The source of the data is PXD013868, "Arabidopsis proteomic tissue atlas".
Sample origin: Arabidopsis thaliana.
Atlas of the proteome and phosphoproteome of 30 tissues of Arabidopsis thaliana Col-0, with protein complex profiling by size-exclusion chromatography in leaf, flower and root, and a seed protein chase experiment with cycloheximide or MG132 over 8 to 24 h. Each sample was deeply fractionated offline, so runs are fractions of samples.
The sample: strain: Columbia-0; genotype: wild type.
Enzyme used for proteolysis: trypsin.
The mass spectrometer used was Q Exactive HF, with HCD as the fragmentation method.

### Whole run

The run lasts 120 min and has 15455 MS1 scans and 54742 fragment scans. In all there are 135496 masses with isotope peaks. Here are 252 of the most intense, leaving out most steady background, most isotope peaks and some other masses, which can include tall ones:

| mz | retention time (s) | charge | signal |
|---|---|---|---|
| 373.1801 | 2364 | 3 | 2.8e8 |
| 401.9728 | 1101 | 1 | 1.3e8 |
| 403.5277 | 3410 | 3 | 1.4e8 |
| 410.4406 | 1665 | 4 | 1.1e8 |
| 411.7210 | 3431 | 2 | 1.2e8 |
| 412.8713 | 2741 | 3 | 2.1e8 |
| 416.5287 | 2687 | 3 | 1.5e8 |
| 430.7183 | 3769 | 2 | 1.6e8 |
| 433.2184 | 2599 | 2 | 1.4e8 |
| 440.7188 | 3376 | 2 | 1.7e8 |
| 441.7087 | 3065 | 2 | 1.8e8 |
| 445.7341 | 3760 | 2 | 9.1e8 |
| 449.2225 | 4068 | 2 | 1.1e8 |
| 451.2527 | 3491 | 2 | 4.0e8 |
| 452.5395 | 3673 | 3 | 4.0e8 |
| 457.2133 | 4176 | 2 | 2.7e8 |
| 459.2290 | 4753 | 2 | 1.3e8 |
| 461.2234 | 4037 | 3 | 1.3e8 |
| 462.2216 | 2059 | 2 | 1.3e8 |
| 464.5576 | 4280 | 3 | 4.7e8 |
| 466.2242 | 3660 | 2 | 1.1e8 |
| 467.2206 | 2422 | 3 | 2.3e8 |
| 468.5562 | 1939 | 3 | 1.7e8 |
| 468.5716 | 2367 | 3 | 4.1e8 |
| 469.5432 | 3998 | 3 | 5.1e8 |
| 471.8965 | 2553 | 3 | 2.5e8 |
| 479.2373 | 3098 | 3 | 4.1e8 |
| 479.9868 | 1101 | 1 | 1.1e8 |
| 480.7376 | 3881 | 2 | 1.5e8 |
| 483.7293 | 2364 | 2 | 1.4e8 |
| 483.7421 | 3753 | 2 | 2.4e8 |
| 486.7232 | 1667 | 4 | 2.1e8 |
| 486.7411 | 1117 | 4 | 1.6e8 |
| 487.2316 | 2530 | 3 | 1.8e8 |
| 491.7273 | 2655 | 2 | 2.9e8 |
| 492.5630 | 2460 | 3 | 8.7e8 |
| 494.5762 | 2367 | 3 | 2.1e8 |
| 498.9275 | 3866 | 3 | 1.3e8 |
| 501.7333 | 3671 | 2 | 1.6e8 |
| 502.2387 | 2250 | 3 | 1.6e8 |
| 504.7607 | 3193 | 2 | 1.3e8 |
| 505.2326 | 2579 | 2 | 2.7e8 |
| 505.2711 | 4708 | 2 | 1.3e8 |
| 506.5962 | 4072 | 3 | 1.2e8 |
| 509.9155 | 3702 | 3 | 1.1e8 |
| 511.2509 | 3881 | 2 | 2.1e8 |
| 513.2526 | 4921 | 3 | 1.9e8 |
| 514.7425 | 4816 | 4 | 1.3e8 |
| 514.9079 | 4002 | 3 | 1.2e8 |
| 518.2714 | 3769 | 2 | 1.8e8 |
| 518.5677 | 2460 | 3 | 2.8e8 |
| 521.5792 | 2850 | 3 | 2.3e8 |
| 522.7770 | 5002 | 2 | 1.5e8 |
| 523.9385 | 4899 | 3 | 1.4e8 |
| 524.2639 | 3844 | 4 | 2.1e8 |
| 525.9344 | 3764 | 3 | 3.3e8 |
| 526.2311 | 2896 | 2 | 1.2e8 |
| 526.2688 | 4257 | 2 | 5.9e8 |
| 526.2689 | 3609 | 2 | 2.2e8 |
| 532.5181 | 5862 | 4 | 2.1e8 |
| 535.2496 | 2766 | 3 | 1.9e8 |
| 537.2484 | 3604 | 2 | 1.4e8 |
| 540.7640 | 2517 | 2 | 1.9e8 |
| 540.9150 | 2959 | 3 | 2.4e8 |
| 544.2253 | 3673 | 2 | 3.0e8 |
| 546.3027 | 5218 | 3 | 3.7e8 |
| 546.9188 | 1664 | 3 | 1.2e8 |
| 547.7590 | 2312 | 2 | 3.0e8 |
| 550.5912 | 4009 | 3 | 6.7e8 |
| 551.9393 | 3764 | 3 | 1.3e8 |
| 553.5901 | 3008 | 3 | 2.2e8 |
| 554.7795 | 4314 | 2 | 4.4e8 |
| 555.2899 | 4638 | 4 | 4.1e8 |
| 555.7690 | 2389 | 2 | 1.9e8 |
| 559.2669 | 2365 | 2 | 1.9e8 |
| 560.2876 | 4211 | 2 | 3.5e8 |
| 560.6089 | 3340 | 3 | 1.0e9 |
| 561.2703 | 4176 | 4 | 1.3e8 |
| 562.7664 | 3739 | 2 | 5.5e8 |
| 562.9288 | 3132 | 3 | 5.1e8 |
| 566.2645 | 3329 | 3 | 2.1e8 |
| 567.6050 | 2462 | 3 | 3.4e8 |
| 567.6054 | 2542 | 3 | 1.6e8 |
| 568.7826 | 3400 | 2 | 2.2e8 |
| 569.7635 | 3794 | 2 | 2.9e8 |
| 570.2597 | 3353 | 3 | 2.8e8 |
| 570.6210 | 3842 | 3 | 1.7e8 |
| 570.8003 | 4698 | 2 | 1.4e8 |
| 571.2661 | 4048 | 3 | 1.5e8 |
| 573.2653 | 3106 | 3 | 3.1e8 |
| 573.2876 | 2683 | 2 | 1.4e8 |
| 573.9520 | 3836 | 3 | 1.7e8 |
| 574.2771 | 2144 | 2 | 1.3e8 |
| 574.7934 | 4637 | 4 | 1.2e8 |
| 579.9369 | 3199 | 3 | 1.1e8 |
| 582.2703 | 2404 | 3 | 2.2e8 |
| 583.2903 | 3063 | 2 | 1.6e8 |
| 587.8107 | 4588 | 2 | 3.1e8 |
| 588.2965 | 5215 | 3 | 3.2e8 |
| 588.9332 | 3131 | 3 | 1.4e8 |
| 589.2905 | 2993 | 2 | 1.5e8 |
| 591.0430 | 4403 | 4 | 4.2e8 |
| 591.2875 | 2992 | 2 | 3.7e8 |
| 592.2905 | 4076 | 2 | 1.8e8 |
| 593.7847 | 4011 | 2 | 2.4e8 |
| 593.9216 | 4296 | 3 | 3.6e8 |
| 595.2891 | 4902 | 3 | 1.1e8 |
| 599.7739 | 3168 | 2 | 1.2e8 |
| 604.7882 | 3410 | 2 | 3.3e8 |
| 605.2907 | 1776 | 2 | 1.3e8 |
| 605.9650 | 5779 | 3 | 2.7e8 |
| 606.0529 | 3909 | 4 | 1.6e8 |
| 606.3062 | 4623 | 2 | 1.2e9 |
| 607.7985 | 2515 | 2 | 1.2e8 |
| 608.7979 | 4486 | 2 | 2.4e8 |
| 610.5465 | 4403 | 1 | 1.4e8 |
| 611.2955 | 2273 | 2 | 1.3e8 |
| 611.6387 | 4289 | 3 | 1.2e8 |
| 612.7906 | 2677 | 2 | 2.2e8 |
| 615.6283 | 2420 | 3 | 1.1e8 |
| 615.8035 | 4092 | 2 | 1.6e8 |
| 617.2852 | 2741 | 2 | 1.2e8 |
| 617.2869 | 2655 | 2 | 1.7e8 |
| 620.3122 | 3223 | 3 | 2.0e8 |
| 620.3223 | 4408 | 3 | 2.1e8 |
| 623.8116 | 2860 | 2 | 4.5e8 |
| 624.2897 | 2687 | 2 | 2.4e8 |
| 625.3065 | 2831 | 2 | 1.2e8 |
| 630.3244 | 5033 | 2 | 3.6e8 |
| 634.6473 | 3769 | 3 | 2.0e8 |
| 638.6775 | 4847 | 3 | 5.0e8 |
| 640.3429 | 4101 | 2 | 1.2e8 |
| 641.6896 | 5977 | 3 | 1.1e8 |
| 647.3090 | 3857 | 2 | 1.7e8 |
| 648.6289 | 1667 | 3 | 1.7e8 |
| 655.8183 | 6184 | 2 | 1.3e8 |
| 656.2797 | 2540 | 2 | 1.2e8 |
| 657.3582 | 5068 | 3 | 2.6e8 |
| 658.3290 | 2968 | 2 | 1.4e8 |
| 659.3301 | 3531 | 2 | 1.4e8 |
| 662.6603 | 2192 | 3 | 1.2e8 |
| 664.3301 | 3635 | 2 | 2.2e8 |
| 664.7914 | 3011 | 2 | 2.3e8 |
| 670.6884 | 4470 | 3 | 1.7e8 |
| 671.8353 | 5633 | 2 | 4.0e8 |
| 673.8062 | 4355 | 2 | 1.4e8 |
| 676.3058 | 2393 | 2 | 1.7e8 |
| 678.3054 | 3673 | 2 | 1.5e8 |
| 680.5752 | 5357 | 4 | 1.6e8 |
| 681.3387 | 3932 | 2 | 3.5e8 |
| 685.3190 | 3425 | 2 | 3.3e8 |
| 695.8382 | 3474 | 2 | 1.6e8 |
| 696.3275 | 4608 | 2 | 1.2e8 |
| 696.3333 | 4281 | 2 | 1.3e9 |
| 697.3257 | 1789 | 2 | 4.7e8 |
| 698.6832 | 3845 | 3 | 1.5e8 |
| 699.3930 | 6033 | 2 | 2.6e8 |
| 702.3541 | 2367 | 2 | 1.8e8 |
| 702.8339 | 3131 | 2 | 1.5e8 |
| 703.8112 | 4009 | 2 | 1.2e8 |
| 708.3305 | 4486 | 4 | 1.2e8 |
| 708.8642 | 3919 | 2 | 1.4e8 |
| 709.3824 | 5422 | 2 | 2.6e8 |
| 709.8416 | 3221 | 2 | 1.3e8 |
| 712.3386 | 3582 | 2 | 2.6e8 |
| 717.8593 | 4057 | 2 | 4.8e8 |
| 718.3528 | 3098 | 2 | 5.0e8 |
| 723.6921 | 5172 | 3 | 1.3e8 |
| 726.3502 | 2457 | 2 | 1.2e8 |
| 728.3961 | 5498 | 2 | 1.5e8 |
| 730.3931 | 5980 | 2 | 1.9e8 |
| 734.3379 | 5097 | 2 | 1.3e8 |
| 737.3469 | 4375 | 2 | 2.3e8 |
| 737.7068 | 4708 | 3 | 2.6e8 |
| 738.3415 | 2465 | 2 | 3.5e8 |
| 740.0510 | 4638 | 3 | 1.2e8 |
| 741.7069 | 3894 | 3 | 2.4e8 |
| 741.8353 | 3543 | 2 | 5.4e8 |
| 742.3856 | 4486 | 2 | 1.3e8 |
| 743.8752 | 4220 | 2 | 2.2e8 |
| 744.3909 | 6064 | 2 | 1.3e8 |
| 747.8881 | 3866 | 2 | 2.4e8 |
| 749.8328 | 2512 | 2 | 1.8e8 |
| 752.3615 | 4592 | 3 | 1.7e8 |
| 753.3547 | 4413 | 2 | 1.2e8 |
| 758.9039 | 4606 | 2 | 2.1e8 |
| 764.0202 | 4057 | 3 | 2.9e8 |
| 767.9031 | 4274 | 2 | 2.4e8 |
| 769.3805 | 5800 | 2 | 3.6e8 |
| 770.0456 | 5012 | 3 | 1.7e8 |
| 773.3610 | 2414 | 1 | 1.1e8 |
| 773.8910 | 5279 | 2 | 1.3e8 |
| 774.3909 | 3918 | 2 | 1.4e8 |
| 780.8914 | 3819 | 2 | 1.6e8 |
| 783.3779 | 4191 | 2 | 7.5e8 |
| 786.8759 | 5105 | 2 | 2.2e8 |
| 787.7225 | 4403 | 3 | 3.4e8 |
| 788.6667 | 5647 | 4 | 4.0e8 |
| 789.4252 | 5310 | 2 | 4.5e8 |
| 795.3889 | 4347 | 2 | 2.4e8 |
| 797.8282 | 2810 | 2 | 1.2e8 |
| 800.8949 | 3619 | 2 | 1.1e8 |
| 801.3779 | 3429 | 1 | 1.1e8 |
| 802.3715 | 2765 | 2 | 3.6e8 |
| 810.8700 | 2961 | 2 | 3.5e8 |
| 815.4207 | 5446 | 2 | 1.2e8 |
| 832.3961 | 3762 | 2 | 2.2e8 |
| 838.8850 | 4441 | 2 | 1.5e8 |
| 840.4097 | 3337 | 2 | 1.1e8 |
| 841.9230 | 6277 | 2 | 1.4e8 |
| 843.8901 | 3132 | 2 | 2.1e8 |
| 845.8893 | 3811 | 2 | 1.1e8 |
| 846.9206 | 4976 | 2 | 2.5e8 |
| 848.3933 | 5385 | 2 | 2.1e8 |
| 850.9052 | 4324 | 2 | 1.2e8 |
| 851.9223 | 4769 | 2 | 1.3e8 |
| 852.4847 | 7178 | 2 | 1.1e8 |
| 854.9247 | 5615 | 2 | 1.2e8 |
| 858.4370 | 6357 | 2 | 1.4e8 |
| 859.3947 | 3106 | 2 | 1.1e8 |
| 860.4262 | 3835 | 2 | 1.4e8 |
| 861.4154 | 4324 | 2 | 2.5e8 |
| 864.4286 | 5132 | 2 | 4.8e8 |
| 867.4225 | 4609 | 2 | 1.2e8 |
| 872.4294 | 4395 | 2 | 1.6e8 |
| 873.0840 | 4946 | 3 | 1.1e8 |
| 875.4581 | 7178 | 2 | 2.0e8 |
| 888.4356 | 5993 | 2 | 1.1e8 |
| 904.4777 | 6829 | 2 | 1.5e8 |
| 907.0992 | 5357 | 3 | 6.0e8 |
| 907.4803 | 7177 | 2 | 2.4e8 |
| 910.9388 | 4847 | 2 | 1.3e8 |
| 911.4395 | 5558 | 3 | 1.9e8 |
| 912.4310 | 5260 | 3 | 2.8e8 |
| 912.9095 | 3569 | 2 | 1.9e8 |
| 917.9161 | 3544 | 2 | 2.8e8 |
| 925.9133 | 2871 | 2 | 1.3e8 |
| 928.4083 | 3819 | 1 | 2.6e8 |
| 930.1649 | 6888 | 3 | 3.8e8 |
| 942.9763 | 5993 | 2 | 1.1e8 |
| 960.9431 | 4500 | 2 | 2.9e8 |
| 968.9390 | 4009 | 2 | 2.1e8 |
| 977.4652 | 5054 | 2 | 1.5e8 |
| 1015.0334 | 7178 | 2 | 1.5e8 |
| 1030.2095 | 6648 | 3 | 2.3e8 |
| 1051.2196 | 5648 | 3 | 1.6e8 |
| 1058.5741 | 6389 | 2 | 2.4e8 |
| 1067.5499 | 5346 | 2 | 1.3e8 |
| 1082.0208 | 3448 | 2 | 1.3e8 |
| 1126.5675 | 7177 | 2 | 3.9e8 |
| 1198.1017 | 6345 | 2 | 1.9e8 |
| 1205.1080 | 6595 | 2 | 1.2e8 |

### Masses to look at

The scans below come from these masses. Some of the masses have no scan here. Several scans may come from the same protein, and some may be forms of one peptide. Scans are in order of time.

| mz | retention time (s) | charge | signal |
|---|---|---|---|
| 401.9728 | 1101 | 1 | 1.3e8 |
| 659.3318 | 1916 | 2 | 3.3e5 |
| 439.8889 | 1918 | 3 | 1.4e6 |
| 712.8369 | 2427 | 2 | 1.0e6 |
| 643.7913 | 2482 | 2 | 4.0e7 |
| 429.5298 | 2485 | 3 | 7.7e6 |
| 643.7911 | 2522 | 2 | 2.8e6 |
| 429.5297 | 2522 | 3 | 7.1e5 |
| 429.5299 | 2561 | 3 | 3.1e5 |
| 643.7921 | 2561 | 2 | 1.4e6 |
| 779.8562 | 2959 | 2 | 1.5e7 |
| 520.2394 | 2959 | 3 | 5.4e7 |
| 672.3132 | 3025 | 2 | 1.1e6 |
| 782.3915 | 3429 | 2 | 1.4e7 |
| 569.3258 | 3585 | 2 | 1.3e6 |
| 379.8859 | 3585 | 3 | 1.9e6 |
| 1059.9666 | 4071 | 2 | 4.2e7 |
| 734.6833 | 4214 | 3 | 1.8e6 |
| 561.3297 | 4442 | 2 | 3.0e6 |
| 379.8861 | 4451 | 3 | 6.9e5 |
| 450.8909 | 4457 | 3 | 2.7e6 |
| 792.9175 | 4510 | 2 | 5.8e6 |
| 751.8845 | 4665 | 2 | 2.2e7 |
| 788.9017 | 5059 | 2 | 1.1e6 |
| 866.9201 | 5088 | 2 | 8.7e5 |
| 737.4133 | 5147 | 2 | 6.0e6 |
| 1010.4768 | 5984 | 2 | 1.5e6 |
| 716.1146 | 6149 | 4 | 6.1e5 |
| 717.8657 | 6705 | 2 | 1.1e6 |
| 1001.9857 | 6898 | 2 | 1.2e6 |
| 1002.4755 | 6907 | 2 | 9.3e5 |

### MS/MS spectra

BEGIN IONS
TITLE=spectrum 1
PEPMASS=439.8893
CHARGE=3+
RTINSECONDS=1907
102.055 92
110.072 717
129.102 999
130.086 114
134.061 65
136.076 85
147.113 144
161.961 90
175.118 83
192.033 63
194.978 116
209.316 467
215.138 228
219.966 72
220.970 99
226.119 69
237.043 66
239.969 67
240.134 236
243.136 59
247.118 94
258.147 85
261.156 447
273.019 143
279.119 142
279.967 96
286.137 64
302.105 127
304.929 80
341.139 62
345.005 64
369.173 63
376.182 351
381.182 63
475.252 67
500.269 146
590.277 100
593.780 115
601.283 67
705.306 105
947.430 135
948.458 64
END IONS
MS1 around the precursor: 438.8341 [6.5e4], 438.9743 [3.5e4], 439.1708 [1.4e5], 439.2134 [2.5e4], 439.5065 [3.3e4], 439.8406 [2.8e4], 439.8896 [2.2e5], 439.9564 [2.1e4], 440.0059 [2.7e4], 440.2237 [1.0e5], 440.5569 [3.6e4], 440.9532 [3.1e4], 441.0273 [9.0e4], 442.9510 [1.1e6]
Assignments: 147.113 -> y1 +K, 261.156 -> y2 +N, 376.182 -> y3 +D, 475.252 -> y4 +V, 590.277 -> y5 +D, 705.306 -> y6 +D, 947.430 -> y8 +EI, 243.136 -> b2 +LE, 500.269 -> b4 +KE, 129.102 -> y1-H2O, 130.086 -> y1-NH3, 593.780 -> y10-H2O(2+), 215.138 -> a2, 102.055 -> imm. E
Rank 1: LEKEIDDVDNK, very high, 99%
From: Mitochondrial proton/calcium exchanger protein (LETM2, F4IBH5)

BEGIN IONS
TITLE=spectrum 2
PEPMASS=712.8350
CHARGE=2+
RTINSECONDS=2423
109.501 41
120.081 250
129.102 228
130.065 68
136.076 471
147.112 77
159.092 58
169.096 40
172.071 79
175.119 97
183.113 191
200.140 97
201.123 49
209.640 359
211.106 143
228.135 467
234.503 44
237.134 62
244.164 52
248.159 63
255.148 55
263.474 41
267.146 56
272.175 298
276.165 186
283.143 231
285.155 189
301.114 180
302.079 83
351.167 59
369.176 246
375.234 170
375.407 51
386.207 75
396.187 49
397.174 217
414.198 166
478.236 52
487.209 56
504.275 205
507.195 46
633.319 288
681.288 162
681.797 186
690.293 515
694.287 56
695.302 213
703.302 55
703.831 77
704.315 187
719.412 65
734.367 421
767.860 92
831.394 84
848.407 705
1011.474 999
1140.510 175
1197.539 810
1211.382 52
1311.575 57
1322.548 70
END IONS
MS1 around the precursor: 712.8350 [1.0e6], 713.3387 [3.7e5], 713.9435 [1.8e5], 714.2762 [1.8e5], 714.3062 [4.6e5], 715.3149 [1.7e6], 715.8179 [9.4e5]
Assignments: 175.119 -> y1 +R, 276.165 -> y2 +T, 375.234 -> y3 +V, 504.275 -> y4 +E, 633.319 -> y5 +E, 734.367 -> y6 +T, 848.407 -> y7 +N, 1011.474 -> y8 +Y, 1140.510 -> y9 +E, 1197.539 -> y10 +G, 1311.575 -> y11 +N, 228.135 -> b2 +LN, 285.155 -> b3 +G, 414.198 -> b4 +E, 831.394 -> y7-NH3, 211.106 -> b2-NH3, 267.146 -> b3-H2O, 396.187 -> b4-H2O, 397.174 -> b4-NH3, 200.140 -> a2, 703.831 -> prec-H2O(2+), 704.315 -> prec-NH3(2+), 172.071 -> int NG, 183.113 -> int VT-H2O, 201.123 -> int VT, 301.114 -> int NGE, 136.076 -> imm. Y
Rank 1: LNGEYNTEEVTR, very high, 99%
From: G-type lectin S-receptor-like serine/threonine-protein kinase SD2-2 (SD22, Q39203)

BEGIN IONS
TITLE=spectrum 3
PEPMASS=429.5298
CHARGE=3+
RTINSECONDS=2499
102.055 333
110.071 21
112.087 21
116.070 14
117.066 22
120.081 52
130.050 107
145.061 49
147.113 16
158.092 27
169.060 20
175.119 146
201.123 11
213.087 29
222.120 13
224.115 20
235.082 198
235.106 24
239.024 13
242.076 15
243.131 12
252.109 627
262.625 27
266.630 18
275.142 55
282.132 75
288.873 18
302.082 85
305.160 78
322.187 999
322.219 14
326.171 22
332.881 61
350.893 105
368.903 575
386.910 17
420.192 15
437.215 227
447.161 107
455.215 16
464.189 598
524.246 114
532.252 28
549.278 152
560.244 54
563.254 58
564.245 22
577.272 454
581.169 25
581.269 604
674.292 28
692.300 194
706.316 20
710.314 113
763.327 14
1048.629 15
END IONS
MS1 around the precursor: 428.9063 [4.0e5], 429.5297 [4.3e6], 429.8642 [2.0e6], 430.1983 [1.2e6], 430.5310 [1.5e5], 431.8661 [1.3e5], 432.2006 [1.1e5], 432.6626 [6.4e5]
Assignments: 175.119 -> y1 +R, 322.187 -> y2 +F, 437.215 -> y3 +D, 524.246 -> y4 +S, 262.625 -> y4(2+), 581.269 -> y5 +G, 710.314 -> y6 +E, 252.109 -> b2 +NH, 464.189 -> b4 +PD, 577.272 -> b5 +L, 706.316 -> b6 +E, 158.092 -> y1-NH3, 305.160 -> y2-NH3, 420.192 -> y3-NH3, 563.254 -> y5-H2O, 564.245 -> y5-NH3, 282.132 -> y5-H2O(2+), 692.300 -> y6-H2O, 235.082 -> b2-NH3, 447.161 -> b4-NH3, 560.244 -> b5-NH3, 224.115 -> a2, 549.278 -> a5, 117.066 -> int GS-CO, 145.061 -> int GS, 213.087 -> int PD, 243.131 -> int LE, 326.171 -> int PDL, 455.215 -> int PDLE, 102.055 -> imm. E, 110.071 -> imm. H, 112.087 -> imm. R-NH3, 120.081 -> imm. F
Rank 1: NHPDLEGSDFR, very high, 99%
From: phosphoglucomutase (alpha-D-glucose-1,6-bisphosphate-dependent) (C24_LOCUS22422, A0A5S9Y593)

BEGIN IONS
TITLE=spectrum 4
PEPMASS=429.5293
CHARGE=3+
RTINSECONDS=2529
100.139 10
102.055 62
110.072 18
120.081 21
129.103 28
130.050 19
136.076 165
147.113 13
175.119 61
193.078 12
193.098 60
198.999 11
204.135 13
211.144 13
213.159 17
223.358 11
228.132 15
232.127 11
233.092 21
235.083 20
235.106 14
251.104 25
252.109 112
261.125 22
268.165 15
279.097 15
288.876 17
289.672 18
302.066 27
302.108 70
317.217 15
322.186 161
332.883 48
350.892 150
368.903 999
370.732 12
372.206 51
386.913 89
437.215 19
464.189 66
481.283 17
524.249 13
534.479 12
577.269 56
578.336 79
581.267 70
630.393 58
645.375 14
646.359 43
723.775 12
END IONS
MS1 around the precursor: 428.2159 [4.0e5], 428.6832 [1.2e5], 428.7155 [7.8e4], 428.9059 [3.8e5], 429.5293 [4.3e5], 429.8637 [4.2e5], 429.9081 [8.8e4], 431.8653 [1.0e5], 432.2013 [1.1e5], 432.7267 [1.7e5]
Same precursor as scan 3. Shared peaks include that scan's b2, b4, b5, y1, y2, y3, y4 and y5.
Assignments: 175.119 -> y1 +R, 322.186 -> y2 +F, 437.215 -> y3 +D, 524.249 -> y4 +S, 581.267 -> y5 +G, 252.109 -> b2 +NH, 464.189 -> b4 +PD, 577.269 -> b5 +L, 235.083 -> b2-NH3, 102.055 -> imm. E, 110.072 -> imm. H, 120.081 -> imm. F
Rank 1: NHPDLEGSDFR, very high, 99%
From: phosphoglucomutase (alpha-D-glucose-1,6-bisphosphate-dependent) (C24_LOCUS22422, A0A5S9Y593)

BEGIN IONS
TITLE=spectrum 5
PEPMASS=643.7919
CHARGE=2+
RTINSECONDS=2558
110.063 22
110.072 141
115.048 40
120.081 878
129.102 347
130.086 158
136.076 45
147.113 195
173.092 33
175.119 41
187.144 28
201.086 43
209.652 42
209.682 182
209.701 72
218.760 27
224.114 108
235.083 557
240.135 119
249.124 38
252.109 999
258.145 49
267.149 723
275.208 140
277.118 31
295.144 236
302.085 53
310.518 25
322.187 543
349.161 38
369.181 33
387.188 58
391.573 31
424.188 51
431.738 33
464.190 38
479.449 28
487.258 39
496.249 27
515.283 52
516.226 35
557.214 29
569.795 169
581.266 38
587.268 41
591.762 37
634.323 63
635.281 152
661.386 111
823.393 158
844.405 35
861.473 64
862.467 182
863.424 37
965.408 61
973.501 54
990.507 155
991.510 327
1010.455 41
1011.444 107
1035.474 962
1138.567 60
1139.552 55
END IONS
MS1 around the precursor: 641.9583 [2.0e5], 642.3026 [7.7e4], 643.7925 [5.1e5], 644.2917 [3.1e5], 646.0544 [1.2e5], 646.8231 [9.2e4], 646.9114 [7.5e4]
Same neutral mass as scan 3, at another charge. The peaks in common include scan 3's b2, b4, y1, y2 and y5.
Assignments: 175.119 -> y1 +R, 322.187 -> y2 +F, 581.266 -> y5 +GSD, 823.393 -> y7 +LE, 1035.474 -> y9 +PD, 252.109 -> b2 +NH, 349.161 -> b3 +P, 464.190 -> b4 +D, 965.408 -> b9, 235.083 -> b2-NH3, 224.114 -> a2, 635.281 -> prec-NH3(2+), 387.188 -> int LEGS, 110.072 -> imm. H, 120.081 -> imm. F
Rank 1: NHPDLEGSDFR, very high, 99%
From: phosphoglucomutase (alpha-D-glucose-1,6-bisphosphate-dependent) (C24_LOCUS22422, A0A5S9Y593)

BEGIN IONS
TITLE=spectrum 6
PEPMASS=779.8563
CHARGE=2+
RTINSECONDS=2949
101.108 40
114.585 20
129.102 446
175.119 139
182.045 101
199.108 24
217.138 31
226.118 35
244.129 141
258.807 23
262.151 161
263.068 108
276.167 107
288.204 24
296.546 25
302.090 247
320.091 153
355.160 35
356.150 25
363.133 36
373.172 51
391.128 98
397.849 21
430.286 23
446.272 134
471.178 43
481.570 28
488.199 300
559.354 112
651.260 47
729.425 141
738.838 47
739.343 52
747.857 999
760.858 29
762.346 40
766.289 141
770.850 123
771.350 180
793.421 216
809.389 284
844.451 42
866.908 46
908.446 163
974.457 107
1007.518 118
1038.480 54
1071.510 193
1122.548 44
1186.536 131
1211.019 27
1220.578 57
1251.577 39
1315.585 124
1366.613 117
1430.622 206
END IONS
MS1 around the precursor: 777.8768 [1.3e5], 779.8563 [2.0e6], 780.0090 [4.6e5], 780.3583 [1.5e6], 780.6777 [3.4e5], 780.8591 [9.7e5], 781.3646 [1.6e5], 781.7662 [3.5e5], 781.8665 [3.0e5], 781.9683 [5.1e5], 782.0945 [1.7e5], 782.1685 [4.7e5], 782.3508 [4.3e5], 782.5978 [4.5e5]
Assignments: 175.119 -> y1 +R, 276.167 -> y2 +T, 446.272 -> y4 +GI, 559.354 -> y5 +L, 793.421 -> y7 +SM(ox), 908.446 -> y8 +D, 1071.510 -> y9 +Y, 1186.536 -> y10 +D, 1315.585 -> y11 +E, 1430.622 -> y12 +D, 244.129 -> b2 +KD, 373.172 -> b3 +E, 488.199 -> b4 +D, 651.260 -> b5 +Y, 766.289 -> b6 +D, 729.425 -> y7-CH4SO, 844.451 -> y8-CH4SO, 1007.518 -> y9-CH4SO, 1122.548 -> y10-CH4SO, 1251.577 -> y11-CH4SO, 1366.613 -> y12-CH4SO, 226.118 -> b2-H2O, 355.160 -> b3-H2O, 356.150 -> b3-NH3, 471.178 -> b4-NH3, 101.108 -> a1, 747.857 -> prec-CH4SO(2+), 770.850 -> prec-H2O(2+), 771.350 -> prec-NH3(2+)
Rank 1: KDEDYDSM(ox)LGITR, very high, 99%
From: Gamma carbonic anhydrase 2, mitochondrial (GAMMACA2, Q9C6B3)

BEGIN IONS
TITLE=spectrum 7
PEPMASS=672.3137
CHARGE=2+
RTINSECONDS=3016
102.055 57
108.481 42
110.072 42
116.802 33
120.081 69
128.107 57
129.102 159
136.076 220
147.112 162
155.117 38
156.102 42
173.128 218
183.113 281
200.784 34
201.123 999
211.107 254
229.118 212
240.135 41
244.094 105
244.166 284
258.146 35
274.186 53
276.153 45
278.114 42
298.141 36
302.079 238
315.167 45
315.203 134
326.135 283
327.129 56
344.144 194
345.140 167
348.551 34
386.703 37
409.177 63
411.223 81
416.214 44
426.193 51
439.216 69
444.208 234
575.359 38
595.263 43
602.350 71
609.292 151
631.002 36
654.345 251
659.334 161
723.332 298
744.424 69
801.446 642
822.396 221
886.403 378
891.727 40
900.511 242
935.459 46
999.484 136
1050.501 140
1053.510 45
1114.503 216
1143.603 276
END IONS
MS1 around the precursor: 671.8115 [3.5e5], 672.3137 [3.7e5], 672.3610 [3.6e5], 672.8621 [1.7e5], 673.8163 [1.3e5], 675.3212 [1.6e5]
Assignments: 147.112 -> y1 +K, 276.153 -> y2 +E, 609.292 -> y5 +SM(ox)V, 723.332 -> y6 +N, 886.403 -> y7 +Y, 999.484 -> y8 +L, 1114.503 -> y9 +D, 229.118 -> b2 +EV, 344.144 -> b3 +D, 129.102 -> y1-H2O, 258.146 -> y2-H2O, 659.334 -> y6-CH4SO, 822.396 -> y7-CH4SO, 1050.501 -> y9-CH4SO, 211.107 -> b2-H2O, 326.135 -> b3-H2O, 439.216 -> b4-H2O, 102.055 -> a1, 201.123 -> a2, 278.114 -> int YN, 136.076 -> imm. Y
Rank 1: EVDLYNSM(ox)VEK isolated at M+1, very high, 99%
From: Mitochondrial proton/calcium exchanger protein (LETM2, F4IBH5)

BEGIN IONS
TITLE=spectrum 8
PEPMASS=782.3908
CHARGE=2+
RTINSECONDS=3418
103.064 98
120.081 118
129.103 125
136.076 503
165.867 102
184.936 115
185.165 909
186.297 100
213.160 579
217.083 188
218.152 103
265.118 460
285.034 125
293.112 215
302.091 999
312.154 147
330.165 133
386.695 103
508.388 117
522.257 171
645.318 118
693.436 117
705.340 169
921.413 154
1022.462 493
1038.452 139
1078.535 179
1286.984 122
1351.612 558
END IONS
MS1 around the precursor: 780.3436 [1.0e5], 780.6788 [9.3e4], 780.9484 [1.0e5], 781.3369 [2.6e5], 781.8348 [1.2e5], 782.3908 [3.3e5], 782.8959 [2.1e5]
Assignments: 705.340 -> y6, 921.413 -> y8 +SE, 1022.462 -> y9 +T, 1351.612 -> y12 +SEL, 213.160 -> b2 +IV, 129.103 -> y1-H2O, 185.165 -> a2, 312.154 -> int SEL-H2O, 330.165 -> int SEL
Rank 1: IVSELTSESEDNLK, high, 90%
From: Ubiquitin carboxyl-terminal hydrolase 10 (UBP10, Q9ZSB5)

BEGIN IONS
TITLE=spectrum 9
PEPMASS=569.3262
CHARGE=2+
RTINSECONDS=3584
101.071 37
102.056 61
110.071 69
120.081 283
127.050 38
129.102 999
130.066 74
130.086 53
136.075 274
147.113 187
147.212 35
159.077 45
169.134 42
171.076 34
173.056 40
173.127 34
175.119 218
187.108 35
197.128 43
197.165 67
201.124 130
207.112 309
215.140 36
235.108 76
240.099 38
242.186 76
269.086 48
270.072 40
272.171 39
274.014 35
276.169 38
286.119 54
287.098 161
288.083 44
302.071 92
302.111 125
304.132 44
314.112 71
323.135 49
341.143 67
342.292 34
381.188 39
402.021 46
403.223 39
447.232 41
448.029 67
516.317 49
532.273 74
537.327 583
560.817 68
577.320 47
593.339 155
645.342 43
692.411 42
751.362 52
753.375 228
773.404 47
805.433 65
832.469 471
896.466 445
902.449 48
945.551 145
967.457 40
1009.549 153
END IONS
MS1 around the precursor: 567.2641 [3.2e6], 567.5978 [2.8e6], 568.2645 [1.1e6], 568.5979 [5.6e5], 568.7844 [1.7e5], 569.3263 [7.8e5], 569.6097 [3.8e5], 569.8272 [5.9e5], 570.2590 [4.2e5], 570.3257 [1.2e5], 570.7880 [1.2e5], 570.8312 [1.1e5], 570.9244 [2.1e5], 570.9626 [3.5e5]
Assignments: 175.119 -> y1 +R, 276.169 -> y2 +T, 593.339 -> y5 +GLF, 692.411 -> y6 +V, 896.466 -> y8 +GM(ox), 1009.549 -> y9 +I, 242.186 -> b2 +KI, 832.469 -> y8-CH4SO, 945.551 -> y9-CH4SO, 537.327 -> prec-CH4SO(2+), 560.817 -> prec-NH3(2+), 304.132 -> int GM(ox)V, 120.081 -> imm. F
Rank 1: KIGM(ox)VGLFTR, very high, 99%
From: Mitochondrial phosphate carrier protein 3, mitochondrial (MPT3, Q9FMU6)

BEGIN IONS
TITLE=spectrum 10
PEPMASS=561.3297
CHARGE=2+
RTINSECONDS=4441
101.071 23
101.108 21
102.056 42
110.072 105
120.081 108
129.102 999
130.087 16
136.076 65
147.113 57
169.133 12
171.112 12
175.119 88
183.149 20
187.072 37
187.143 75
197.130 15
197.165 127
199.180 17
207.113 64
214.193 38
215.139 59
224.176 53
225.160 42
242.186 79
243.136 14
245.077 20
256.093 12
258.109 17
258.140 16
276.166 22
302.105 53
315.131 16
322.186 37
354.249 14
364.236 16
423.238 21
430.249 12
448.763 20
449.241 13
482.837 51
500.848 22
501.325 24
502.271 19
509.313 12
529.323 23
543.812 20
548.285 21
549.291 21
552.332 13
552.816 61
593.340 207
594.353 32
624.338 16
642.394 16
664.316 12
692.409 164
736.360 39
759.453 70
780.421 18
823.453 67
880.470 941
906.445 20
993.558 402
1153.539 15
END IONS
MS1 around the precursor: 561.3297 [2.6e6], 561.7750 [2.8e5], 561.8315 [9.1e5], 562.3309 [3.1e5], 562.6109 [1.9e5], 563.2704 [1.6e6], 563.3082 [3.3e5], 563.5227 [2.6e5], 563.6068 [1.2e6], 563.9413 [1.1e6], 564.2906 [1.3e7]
Relative to scan 9, this peptide measures about 15.99 Da lighter. The peaks in common include that scan's b2, y1, y2, y5 and y6. Moved by the same mass: scan 9's y8 to 880.470, y9 to 993.558.
Assignments: 175.119 -> y1 +R, 276.166 -> y2 +T, 423.238 -> y3 +F, 593.340 -> y5 +GL, 692.409 -> y6 +V, 823.453 -> y7 +M, 880.470 -> y8 +G, 993.558 -> y9 +I, 242.186 -> b2 +KI, 430.249 -> b4 +GM, 529.323 -> b5 +V, 224.176 -> b2-H2O, 225.160 -> b2-NH3, 101.108 -> a1, 214.193 -> a2, 501.325 -> a5, 552.816 -> prec-NH3(2+), 171.112 -> int IG, 120.081 -> imm. F
Rank 1: KIGMVGLFTR, very high, 99%
From: Mitochondrial phosphate carrier protein 3, mitochondrial (MPT3, Q9FMU6)

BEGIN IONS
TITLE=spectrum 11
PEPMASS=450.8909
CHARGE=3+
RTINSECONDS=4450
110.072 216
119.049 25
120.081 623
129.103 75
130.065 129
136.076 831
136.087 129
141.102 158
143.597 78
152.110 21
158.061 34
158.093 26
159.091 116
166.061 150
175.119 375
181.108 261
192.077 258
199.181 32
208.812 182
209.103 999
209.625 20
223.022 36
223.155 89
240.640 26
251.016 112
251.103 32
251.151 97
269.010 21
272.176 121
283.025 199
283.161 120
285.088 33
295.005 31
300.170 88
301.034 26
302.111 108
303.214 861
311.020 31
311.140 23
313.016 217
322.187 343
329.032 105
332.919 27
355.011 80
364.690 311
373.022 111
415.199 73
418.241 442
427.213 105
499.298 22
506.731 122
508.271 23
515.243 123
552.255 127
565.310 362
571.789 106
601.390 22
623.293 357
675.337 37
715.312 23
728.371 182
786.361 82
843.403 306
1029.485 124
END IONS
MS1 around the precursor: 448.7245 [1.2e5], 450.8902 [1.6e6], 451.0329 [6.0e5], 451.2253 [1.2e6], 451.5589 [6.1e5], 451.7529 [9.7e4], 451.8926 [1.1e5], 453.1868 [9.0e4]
Assignments: 175.119 -> y1 +R, 303.214 -> y2 +K, 152.110 -> y2(2+), 418.241 -> y3 +D, 209.625 -> y3(2+), 565.310 -> y4 +F, 283.161 -> y4(2+), 728.371 -> y5 +Y, 364.690 -> y5(2+), 843.403 -> y6 +D, 1029.485 -> y7 +W, 515.243 -> y7(2+), 571.789 -> y8(2+) +I, 427.213 -> y9(3+) +H, 209.103 -> b2 +AH, 322.187 -> b3 +I, 508.271 -> b4 +W, 623.293 -> b5 +D, 786.361 -> b6 +Y, 158.093 -> y1-NH3, 143.597 -> y2-NH3(2+), 506.731 -> y7-NH3(2+), 181.108 -> a2, 223.155 -> int HI-CO, 251.151 -> int HI, 272.176 -> int IW-CO, 300.170 -> int IW, 302.111 -> int WD, 311.140 -> int YF, 415.199 -> int IWD, 552.255 -> int HIWD, 110.072 -> imm. H, 120.081 -> imm. F, 136.076 -> imm. Y, 159.091 -> imm. W
Rank 1: AHIWDYFDKR, very high, 99%
From: Ubiquitin carboxyl-terminal hydrolase 10 (UBP10, Q9ZSB5) (or a close relative)

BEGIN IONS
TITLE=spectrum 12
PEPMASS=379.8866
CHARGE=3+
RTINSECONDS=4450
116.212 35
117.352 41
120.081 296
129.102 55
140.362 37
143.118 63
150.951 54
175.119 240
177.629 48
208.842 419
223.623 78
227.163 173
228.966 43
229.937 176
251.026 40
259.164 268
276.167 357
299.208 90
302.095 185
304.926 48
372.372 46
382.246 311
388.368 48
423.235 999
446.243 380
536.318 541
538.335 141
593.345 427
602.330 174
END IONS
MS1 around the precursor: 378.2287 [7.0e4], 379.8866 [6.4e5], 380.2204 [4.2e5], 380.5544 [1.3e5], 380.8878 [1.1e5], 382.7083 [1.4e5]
Same neutral mass as scan 9, at another charge, but 14 min later. Recurring here: scan 9's y1, y2 and y5.
Assignments: 175.119 -> y1 +R, 276.167 -> y2 +T, 423.235 -> y3 +F, 536.318 -> y4 +L, 593.345 -> y5 +G, 299.208 -> b3 +KIG, 446.243 -> b4 +M(ox), 223.623 -> b4(2+), 602.330 -> b6 +VG, 382.246 -> b4-CH4SO, 538.335 -> b6-CH4SO, 120.081 -> imm. F
Rank 1: KIGM(ox)VGLFTR, very high, 99%
From: Mitochondrial phosphate carrier protein 3, mitochondrial (MPT3, Q9FMU6)

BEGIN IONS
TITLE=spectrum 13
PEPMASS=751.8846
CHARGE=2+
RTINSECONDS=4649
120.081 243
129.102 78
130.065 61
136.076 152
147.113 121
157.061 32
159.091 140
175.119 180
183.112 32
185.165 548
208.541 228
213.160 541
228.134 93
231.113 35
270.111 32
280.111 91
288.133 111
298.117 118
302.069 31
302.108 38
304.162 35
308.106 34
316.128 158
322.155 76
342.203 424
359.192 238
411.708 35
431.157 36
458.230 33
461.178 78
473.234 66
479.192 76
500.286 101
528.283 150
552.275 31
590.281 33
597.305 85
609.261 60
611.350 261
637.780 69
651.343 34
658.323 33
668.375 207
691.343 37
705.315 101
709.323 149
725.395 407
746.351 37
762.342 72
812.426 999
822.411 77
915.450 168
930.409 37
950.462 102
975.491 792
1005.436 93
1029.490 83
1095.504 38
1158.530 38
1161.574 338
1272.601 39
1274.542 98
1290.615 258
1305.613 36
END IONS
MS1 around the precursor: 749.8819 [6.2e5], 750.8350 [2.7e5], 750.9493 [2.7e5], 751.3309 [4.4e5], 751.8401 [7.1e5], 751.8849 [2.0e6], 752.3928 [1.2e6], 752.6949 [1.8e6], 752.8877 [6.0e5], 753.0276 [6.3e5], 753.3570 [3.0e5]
Assignments: 175.119 -> y1 +R, 304.162 -> y2 +E, 611.350 -> y5 +PPI, 668.375 -> y6 +G, 725.395 -> y7 +G, 812.426 -> y8 +S, 975.491 -> y9 +Y, 1161.574 -> y10 +W, 1290.615 -> y11 +E, 213.160 -> b2 +LV, 342.203 -> b3 +E, 528.283 -> b4 +W, 691.343 -> b5 +Y, 651.343 -> y6-NH3, 1272.601 -> y11-H2O, 185.165 -> a2, 500.286 -> a4, 288.133 -> int EW-CO, 298.117 -> int EW-H2O, 316.128 -> int EW, 479.192 -> int EWY, 136.076 -> imm. Y, 159.091 -> imm. W
Rank 1: LVEWYSGGPPIER, very high, 99%
From: Ubiquitin carboxyl-terminal hydrolase 10 (UBP10, Q9ZSB5) (or a close relative)
Apparently also in the isolation window: AHAESVNLQFENPLDENTAR (3+), giving 705.315 -> y6, 709.323 -> b7, 822.411 -> b8, 915.450 -> y8, 1305.613 -> y11

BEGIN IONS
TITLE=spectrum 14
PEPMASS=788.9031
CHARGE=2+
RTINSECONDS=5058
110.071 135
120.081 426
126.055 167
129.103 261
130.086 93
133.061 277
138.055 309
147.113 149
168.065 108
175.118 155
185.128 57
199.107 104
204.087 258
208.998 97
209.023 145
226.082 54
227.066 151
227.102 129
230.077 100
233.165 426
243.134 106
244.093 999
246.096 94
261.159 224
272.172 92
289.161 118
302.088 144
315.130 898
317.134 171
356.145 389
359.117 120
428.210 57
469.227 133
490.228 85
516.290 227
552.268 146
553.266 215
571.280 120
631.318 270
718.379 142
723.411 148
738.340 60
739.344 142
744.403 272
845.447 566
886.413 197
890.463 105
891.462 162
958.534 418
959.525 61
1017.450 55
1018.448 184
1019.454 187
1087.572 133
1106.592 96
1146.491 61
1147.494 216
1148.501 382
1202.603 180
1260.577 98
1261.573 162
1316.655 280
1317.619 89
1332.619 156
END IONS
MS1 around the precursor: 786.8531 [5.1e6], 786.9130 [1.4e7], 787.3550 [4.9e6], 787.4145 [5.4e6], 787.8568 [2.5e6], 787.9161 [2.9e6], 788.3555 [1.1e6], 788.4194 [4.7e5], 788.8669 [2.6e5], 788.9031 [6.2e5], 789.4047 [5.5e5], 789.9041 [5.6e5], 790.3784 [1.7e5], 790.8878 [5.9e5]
Assignments: 175.118 -> y1 +R, 289.161 -> y2 +N, 516.290 -> y4 +NI, 631.318 -> y5 +D, 744.403 -> y6 +L, 845.447 -> y7 +T, 958.534 -> y8 +L, 1087.572 -> y9 +E, 1202.603 -> y10 +D, 1316.655 -> y11 +N, 261.159 -> b2 +LF, 490.228 -> b4 +ND, 233.165 -> a2, 359.117 -> int NDE, 120.081 -> imm. F
Rank 1: LFNDELTLDNINR, very high, 99%
From: Mitochondrial proton/calcium exchanger protein (LETM2, F4IBH5)

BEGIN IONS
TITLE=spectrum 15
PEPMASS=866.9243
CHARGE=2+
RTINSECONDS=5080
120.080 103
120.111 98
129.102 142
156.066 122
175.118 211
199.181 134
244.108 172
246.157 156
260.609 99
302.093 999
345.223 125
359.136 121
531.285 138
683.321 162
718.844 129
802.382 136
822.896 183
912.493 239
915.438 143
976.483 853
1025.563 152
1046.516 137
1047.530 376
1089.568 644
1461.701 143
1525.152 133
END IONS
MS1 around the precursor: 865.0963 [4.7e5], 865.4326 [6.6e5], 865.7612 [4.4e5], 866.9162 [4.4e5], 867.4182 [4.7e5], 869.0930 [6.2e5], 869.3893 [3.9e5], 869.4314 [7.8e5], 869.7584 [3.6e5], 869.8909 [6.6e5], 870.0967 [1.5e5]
Assignments: 175.118 -> y1 +R, 246.157 -> y2 +A, 345.223 -> y3 +V, 531.285 -> y5 +GE, 976.483 -> y9, 1089.568 -> y10 +I, 244.108 -> b2 +GW, 359.136 -> b3 +D, 1025.563 -> y10-CH4SO
Rank 1: GWDEGVIGM(ox)QIGEVAR, high, 90%
From: Peptidyl-prolyl cis-trans isomerase FKBP12 (FKBP12, Q8LGG0)

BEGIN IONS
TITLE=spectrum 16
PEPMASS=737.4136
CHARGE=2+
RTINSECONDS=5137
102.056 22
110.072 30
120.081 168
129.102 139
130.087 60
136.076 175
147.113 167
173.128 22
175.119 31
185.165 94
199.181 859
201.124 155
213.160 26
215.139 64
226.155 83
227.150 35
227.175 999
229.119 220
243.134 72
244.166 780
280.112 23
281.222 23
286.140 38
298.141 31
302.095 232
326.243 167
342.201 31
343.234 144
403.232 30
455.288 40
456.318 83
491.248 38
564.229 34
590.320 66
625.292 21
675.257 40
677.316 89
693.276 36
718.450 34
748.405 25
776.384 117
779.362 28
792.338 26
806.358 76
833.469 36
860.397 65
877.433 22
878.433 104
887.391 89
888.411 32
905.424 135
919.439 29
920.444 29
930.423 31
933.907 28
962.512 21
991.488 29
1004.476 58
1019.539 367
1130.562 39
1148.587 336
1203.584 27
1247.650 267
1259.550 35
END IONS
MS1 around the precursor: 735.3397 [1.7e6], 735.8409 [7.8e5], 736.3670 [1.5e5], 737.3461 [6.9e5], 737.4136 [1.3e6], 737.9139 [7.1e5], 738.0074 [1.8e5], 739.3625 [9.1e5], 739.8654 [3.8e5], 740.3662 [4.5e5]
Assignments: 147.113 -> y1 +K, 244.166 -> y2 +P, 343.234 -> y3 +V, 456.318 -> y4 +L, 718.450 -> y6 +YV, 833.469 -> y7 +D, 962.512 -> y8 +E, 1019.539 -> y9 +G, 1148.587 -> y10 +E, 1247.650 -> y11 +V, 227.175 -> b2 +LL, 326.243 -> b3 +V, 455.288 -> b4 +E, 919.439 -> b8, 129.102 -> y1-H2O, 130.087 -> y1-NH3, 226.155 -> y2-H2O, 1130.562 -> y10-H2O, 199.181 -> a2, 185.165 -> int LV-CO, 201.124 -> int VE-CO, 213.160 -> int LV, 229.119 -> int VE, 286.140 -> int VEG, 302.095 -> int GED, 342.201 -> int LVE, 491.248 -> int DYVL, 102.056 -> imm. E, 136.076 -> imm. Y, 920.444 -> b8 13C
Rank 1: LLVEGEDYVLVPK, very high, 99%
From: Ubiquitin carboxyl-terminal hydrolase 10 (UBP10, Q9ZSB5)

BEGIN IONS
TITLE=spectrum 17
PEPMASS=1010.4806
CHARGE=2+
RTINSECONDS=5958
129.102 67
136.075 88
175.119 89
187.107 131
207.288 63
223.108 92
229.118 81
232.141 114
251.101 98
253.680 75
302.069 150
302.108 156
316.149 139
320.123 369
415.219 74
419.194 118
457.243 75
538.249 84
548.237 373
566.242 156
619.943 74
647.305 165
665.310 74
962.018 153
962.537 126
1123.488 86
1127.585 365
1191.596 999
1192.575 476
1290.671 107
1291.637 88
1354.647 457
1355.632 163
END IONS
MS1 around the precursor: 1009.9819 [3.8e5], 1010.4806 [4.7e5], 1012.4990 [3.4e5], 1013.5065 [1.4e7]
Assignments: 175.119 -> y1 +R, 232.141 -> y2 +G, 1191.596 -> y10, 1354.647 -> y11 +Y, 251.101 -> b2 +SY, 566.242 -> b5 +SVE, 665.310 -> b6 +V, 1127.585 -> y10-CH4SO, 320.123 -> b3-H2O, 419.194 -> b4-H2O, 548.237 -> b5-H2O, 647.305 -> b6-H2O, 223.108 -> a2, 538.249 -> a5, 187.107 -> int SV, 229.118 -> int VE, 316.149 -> int SVE, 415.219 -> int SVEV, 136.075 -> imm. Y
Rank 1: SYSVEVYPLC(cam)LM(ox)LTDGR isolated at M+1, high, 90%
From: Ubiquitin carboxyl-terminal hydrolase 10 (UBP10, Q9ZSB5) (or a close relative)

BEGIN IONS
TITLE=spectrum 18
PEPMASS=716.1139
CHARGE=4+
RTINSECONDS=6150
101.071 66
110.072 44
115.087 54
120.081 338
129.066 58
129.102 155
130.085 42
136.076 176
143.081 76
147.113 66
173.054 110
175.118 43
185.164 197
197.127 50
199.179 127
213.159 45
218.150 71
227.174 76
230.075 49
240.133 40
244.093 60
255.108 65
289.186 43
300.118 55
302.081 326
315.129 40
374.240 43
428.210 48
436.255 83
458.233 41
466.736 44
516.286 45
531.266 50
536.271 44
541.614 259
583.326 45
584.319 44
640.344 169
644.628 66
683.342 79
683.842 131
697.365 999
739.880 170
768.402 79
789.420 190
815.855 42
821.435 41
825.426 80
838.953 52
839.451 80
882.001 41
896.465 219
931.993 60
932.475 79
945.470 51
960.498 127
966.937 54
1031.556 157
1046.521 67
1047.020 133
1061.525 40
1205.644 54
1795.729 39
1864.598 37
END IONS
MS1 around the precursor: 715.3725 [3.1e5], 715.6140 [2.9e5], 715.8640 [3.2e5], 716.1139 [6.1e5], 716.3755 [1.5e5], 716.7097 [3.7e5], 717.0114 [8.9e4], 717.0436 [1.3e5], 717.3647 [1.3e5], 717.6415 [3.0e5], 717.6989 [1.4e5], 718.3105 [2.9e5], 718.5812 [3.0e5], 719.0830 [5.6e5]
Assignments: 147.113 -> y1 +K, 218.150 -> y2 +A, 289.186 -> y3 +A, 436.255 -> y4 +F, 583.326 -> y5 +F, 640.344 -> y6 +G, 697.365 -> y7 +G, 768.402 -> y8 +A, 825.426 -> y9 +G, 143.081 -> b2 +AA, 315.129 -> b4 +GD, 428.210 -> b5 +L, 683.342 -> b13(2+), 739.880 -> b14(2+) +I, 789.420 -> b15(2+) +V, 838.953 -> b16(2+) +V, 896.465 -> b17(2+) +D, 931.993 -> b18(2+) +A, 960.498 -> b19(2+) +G, 1046.521 -> b21(2+) +N(deam)G, 129.102 -> y1-H2O, 130.085 -> y1-NH3, 115.087 -> a2, 101.071 -> int AG-CO, 129.066 -> int AG, 173.054 -> int GD, 185.164 -> int IV-CO, 213.159 -> int IV, 230.075 -> int GN(deam)G, 244.093 -> int AGD, 110.072 -> imm. H, 120.081 -> imm. F, 683.842 -> b13(2+) 13C, 839.451 -> b16(2+) 13C, 1047.020 -> b21(2+) 13C
Rank 1: AAGDLEKPLEGFHIVVDAGN(deam)GAGGFFAAK isolated at M+2, high, 90%
From: phosphoglucomutase (alpha-D-glucose-1,6-bisphosphate-dependent) (C24_LOCUS22422, A0A5S9Y593)

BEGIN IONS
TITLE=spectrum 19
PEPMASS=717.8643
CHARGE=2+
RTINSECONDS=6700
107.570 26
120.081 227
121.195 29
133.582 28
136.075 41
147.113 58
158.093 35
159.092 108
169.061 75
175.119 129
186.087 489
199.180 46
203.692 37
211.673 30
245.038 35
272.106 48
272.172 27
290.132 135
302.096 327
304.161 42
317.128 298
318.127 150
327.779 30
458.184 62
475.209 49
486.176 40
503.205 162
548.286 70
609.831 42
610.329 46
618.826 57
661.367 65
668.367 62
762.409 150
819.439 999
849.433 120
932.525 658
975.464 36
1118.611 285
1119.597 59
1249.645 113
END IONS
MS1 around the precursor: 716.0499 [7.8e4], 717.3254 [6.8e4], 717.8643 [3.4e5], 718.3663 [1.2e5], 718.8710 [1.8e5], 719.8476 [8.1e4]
Assignments: 175.119 -> y1 +R, 304.161 -> y2 +E, 548.286 -> y4 +LM, 661.367 -> y5 +L, 762.409 -> y6 +T, 819.439 -> y7 +G, 932.525 -> y8 +L, 1118.611 -> y9 +W, 1249.645 -> y10 +M, 186.087 -> b2 +AN, 317.128 -> b3 +M, 503.205 -> b4 +W, 169.061 -> b2-NH3, 486.176 -> b4-NH3, 158.093 -> a2, 475.209 -> a4, 290.132 -> int MW-CO, 318.127 -> int MW, 159.092 -> imm. W
Rank 1: ANMWLGTLLMER, very high, 99%
From: CobW C-terminal domain-containing protein (At1g80480, A0A654ESB2)

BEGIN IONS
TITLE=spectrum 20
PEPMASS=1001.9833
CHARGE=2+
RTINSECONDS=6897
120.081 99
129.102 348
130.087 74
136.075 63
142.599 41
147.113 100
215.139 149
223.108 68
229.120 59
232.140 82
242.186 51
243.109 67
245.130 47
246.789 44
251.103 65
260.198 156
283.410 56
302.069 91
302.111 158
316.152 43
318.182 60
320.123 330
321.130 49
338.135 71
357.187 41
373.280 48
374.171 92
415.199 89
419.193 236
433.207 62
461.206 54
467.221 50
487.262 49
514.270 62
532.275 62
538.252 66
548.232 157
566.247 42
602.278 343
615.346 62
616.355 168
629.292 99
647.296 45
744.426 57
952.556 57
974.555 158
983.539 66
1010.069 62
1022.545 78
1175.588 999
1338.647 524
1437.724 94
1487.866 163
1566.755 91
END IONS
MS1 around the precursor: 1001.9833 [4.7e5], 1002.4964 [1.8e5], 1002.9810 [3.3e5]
Assignments: 232.140 -> y2 +GR, 1175.588 -> y10, 1338.647 -> y11 +Y, 1437.724 -> y12 +V, 1566.755 -> y13 +E, 251.103 -> b2 +SY, 338.135 -> b3 +S, 566.247 -> b5 +VE, 320.123 -> b3-H2O, 419.193 -> b4-H2O, 548.232 -> b5-H2O, 647.296 -> b6-H2O, 223.108 -> a2, 538.252 -> a5, 215.139 -> int LT, 229.120 -> int VE, 245.130 -> int LM, 316.152 -> int SVE, 461.206 -> int MLTD, 136.075 -> imm. Y
Rank 1: SYSVEVYPLC(cam)LMLTDGR, high, 90%
From: Ubiquitin carboxyl-terminal hydrolase 10 (UBP10, Q9ZSB5) (or a close relative)

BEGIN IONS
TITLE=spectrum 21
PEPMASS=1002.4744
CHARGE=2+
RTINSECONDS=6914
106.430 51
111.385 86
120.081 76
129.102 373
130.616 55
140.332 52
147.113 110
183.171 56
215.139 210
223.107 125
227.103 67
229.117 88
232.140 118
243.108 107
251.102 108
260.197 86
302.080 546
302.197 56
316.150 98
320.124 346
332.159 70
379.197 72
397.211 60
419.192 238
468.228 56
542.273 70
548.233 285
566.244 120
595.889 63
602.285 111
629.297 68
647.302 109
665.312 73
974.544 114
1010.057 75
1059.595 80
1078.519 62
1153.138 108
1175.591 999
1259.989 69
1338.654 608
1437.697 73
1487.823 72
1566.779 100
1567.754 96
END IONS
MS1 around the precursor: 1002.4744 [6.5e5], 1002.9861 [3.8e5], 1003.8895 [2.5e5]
Assignments: 232.140 -> y2 +GR, 1175.591 -> y10, 1338.654 -> y11 +Y, 1566.779 -> y13 +EV, 251.102 -> b2 +SY, 566.244 -> b5 +SVE, 665.312 -> b6 +V, 320.124 -> b3-H2O, 419.192 -> b4-H2O, 548.233 -> b5-H2O, 647.302 -> b6-H2O, 223.107 -> a2, 215.139 -> int LT, 229.117 -> int VE, 316.150 -> int SVE
Rank 1: SYSVEVYPLC(cam)LMLTDGR isolated at M+1, high, 90%
From: Ubiquitin carboxyl-terminal hydrolase 10 (UBP10, Q9ZSB5) (or a close relative)

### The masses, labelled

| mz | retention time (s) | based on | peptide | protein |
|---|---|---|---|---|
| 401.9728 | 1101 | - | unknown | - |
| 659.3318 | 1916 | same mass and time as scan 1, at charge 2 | LEKEIDDVDNK | LETM2 |
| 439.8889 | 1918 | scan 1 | LEKEIDDVDNK | LETM2 |
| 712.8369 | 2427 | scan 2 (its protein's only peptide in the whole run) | LNGEYNTEEVTR | SD22 (rests on one peptide) |
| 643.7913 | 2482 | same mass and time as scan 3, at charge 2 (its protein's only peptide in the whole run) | NHPDLEGSDFR | phosphoglucomutase (alpha-D-glucose-1,6-bisphosphate-dependent) (A0A5S9Y593) (rests on one peptide) |
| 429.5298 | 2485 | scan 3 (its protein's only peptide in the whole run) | NHPDLEGSDFR | phosphoglucomutase (alpha-D-glucose-1,6-bisphosphate-dependent) (A0A5S9Y593) (rests on one peptide) |
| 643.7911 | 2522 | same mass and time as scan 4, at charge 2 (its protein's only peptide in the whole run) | NHPDLEGSDFR | phosphoglucomutase (alpha-D-glucose-1,6-bisphosphate-dependent) (A0A5S9Y593) (rests on one peptide) |
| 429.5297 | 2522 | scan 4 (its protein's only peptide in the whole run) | NHPDLEGSDFR | phosphoglucomutase (alpha-D-glucose-1,6-bisphosphate-dependent) (A0A5S9Y593) (rests on one peptide) |
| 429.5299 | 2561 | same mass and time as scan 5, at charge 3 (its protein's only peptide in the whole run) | NHPDLEGSDFR | phosphoglucomutase (alpha-D-glucose-1,6-bisphosphate-dependent) (A0A5S9Y593) (rests on one peptide) |
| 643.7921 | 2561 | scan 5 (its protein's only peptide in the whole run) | NHPDLEGSDFR | phosphoglucomutase (alpha-D-glucose-1,6-bisphosphate-dependent) (A0A5S9Y593) (rests on one peptide) |
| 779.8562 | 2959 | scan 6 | KDEDYDSM(ox)LGITR | GAMMACA2 |
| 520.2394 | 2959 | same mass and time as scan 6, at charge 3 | KDEDYDSM(ox)LGITR | GAMMACA2 |
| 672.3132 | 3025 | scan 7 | EVDLYNSM(ox)VEK isolated at M+1 | LETM2 |
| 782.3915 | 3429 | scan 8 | IVSELTSESEDNLK | UBP10 |
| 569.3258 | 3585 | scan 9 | KIGM(ox)VGLFTR | MPT3 |
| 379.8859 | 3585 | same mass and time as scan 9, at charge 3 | KIGM(ox)VGLFTR | MPT3 |
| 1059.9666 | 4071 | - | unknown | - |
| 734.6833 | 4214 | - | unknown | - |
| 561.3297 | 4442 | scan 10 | KIGMVGLFTR | MPT3 |
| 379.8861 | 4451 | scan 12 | KIGM(ox)VGLFTR | MPT3 |
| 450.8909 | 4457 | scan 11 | AHIWDYFDKR | UBP10 (or a close relative) |
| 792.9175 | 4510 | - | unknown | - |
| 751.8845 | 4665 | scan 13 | LVEWYSGGPPIER | UBP10 (or a close relative) |
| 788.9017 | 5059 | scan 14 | LFNDELTLDNINR | LETM2 |
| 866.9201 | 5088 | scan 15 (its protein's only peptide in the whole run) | GWDEGVIGM(ox)QIGEVAR | FKBP12 (rests on one peptide) |
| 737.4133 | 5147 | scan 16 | LLVEGEDYVLVPK | UBP10 |
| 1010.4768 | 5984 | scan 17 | SYSVEVYPLC(cam)LM(ox)LTDGR isolated at M+1 | UBP10 (or a close relative) |
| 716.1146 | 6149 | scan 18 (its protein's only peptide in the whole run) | AAGDLEKPLEGFHIVVDAGN(deam)GAGGFFAAK isolated at M+2 | phosphoglucomutase (alpha-D-glucose-1,6-bisphosphate-dependent) (A0A5S9Y593) (rests on one peptide) |
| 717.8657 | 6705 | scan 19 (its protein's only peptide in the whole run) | ANMWLGTLLMER | CobW C-terminal domain-containing protein (A0A654ESB2) (rests on one peptide) |
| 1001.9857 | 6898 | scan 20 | SYSVEVYPLC(cam)LMLTDGR | UBP10 (or a close relative) |
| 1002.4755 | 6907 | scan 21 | SYSVEVYPLC(cam)LMLTDGR isolated at M+1 | UBP10 (or a close relative) |

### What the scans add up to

- Scans 1, 7 and 14: 3 peptides of Mitochondrial proton/calcium exchanger protein (LETM2, F4IBH5). These scans cover residues 344-356, 590-600 and 647-657 of its 736 residues.
- Scans 3, 4, 5 and 18: 2 peptides of phosphoglucomutase (alpha-D-glucose-1,6-bisphosphate-dependent) (C24_LOCUS22422, A0A5S9Y593). These scans cover residues 278-306 and 513-523 of its 614 residues.
- Scans 8, 11, 13, 16, 17, 20 and 21: 5 peptides of Ubiquitin carboxyl-terminal hydrolase 10 (UBP10, Q9ZSB5). These scans cover residues 27-40, 101-113, 119-131, 142-158 and 191-200 of its 923 residues. 3 of the peptides could also come from a close relative.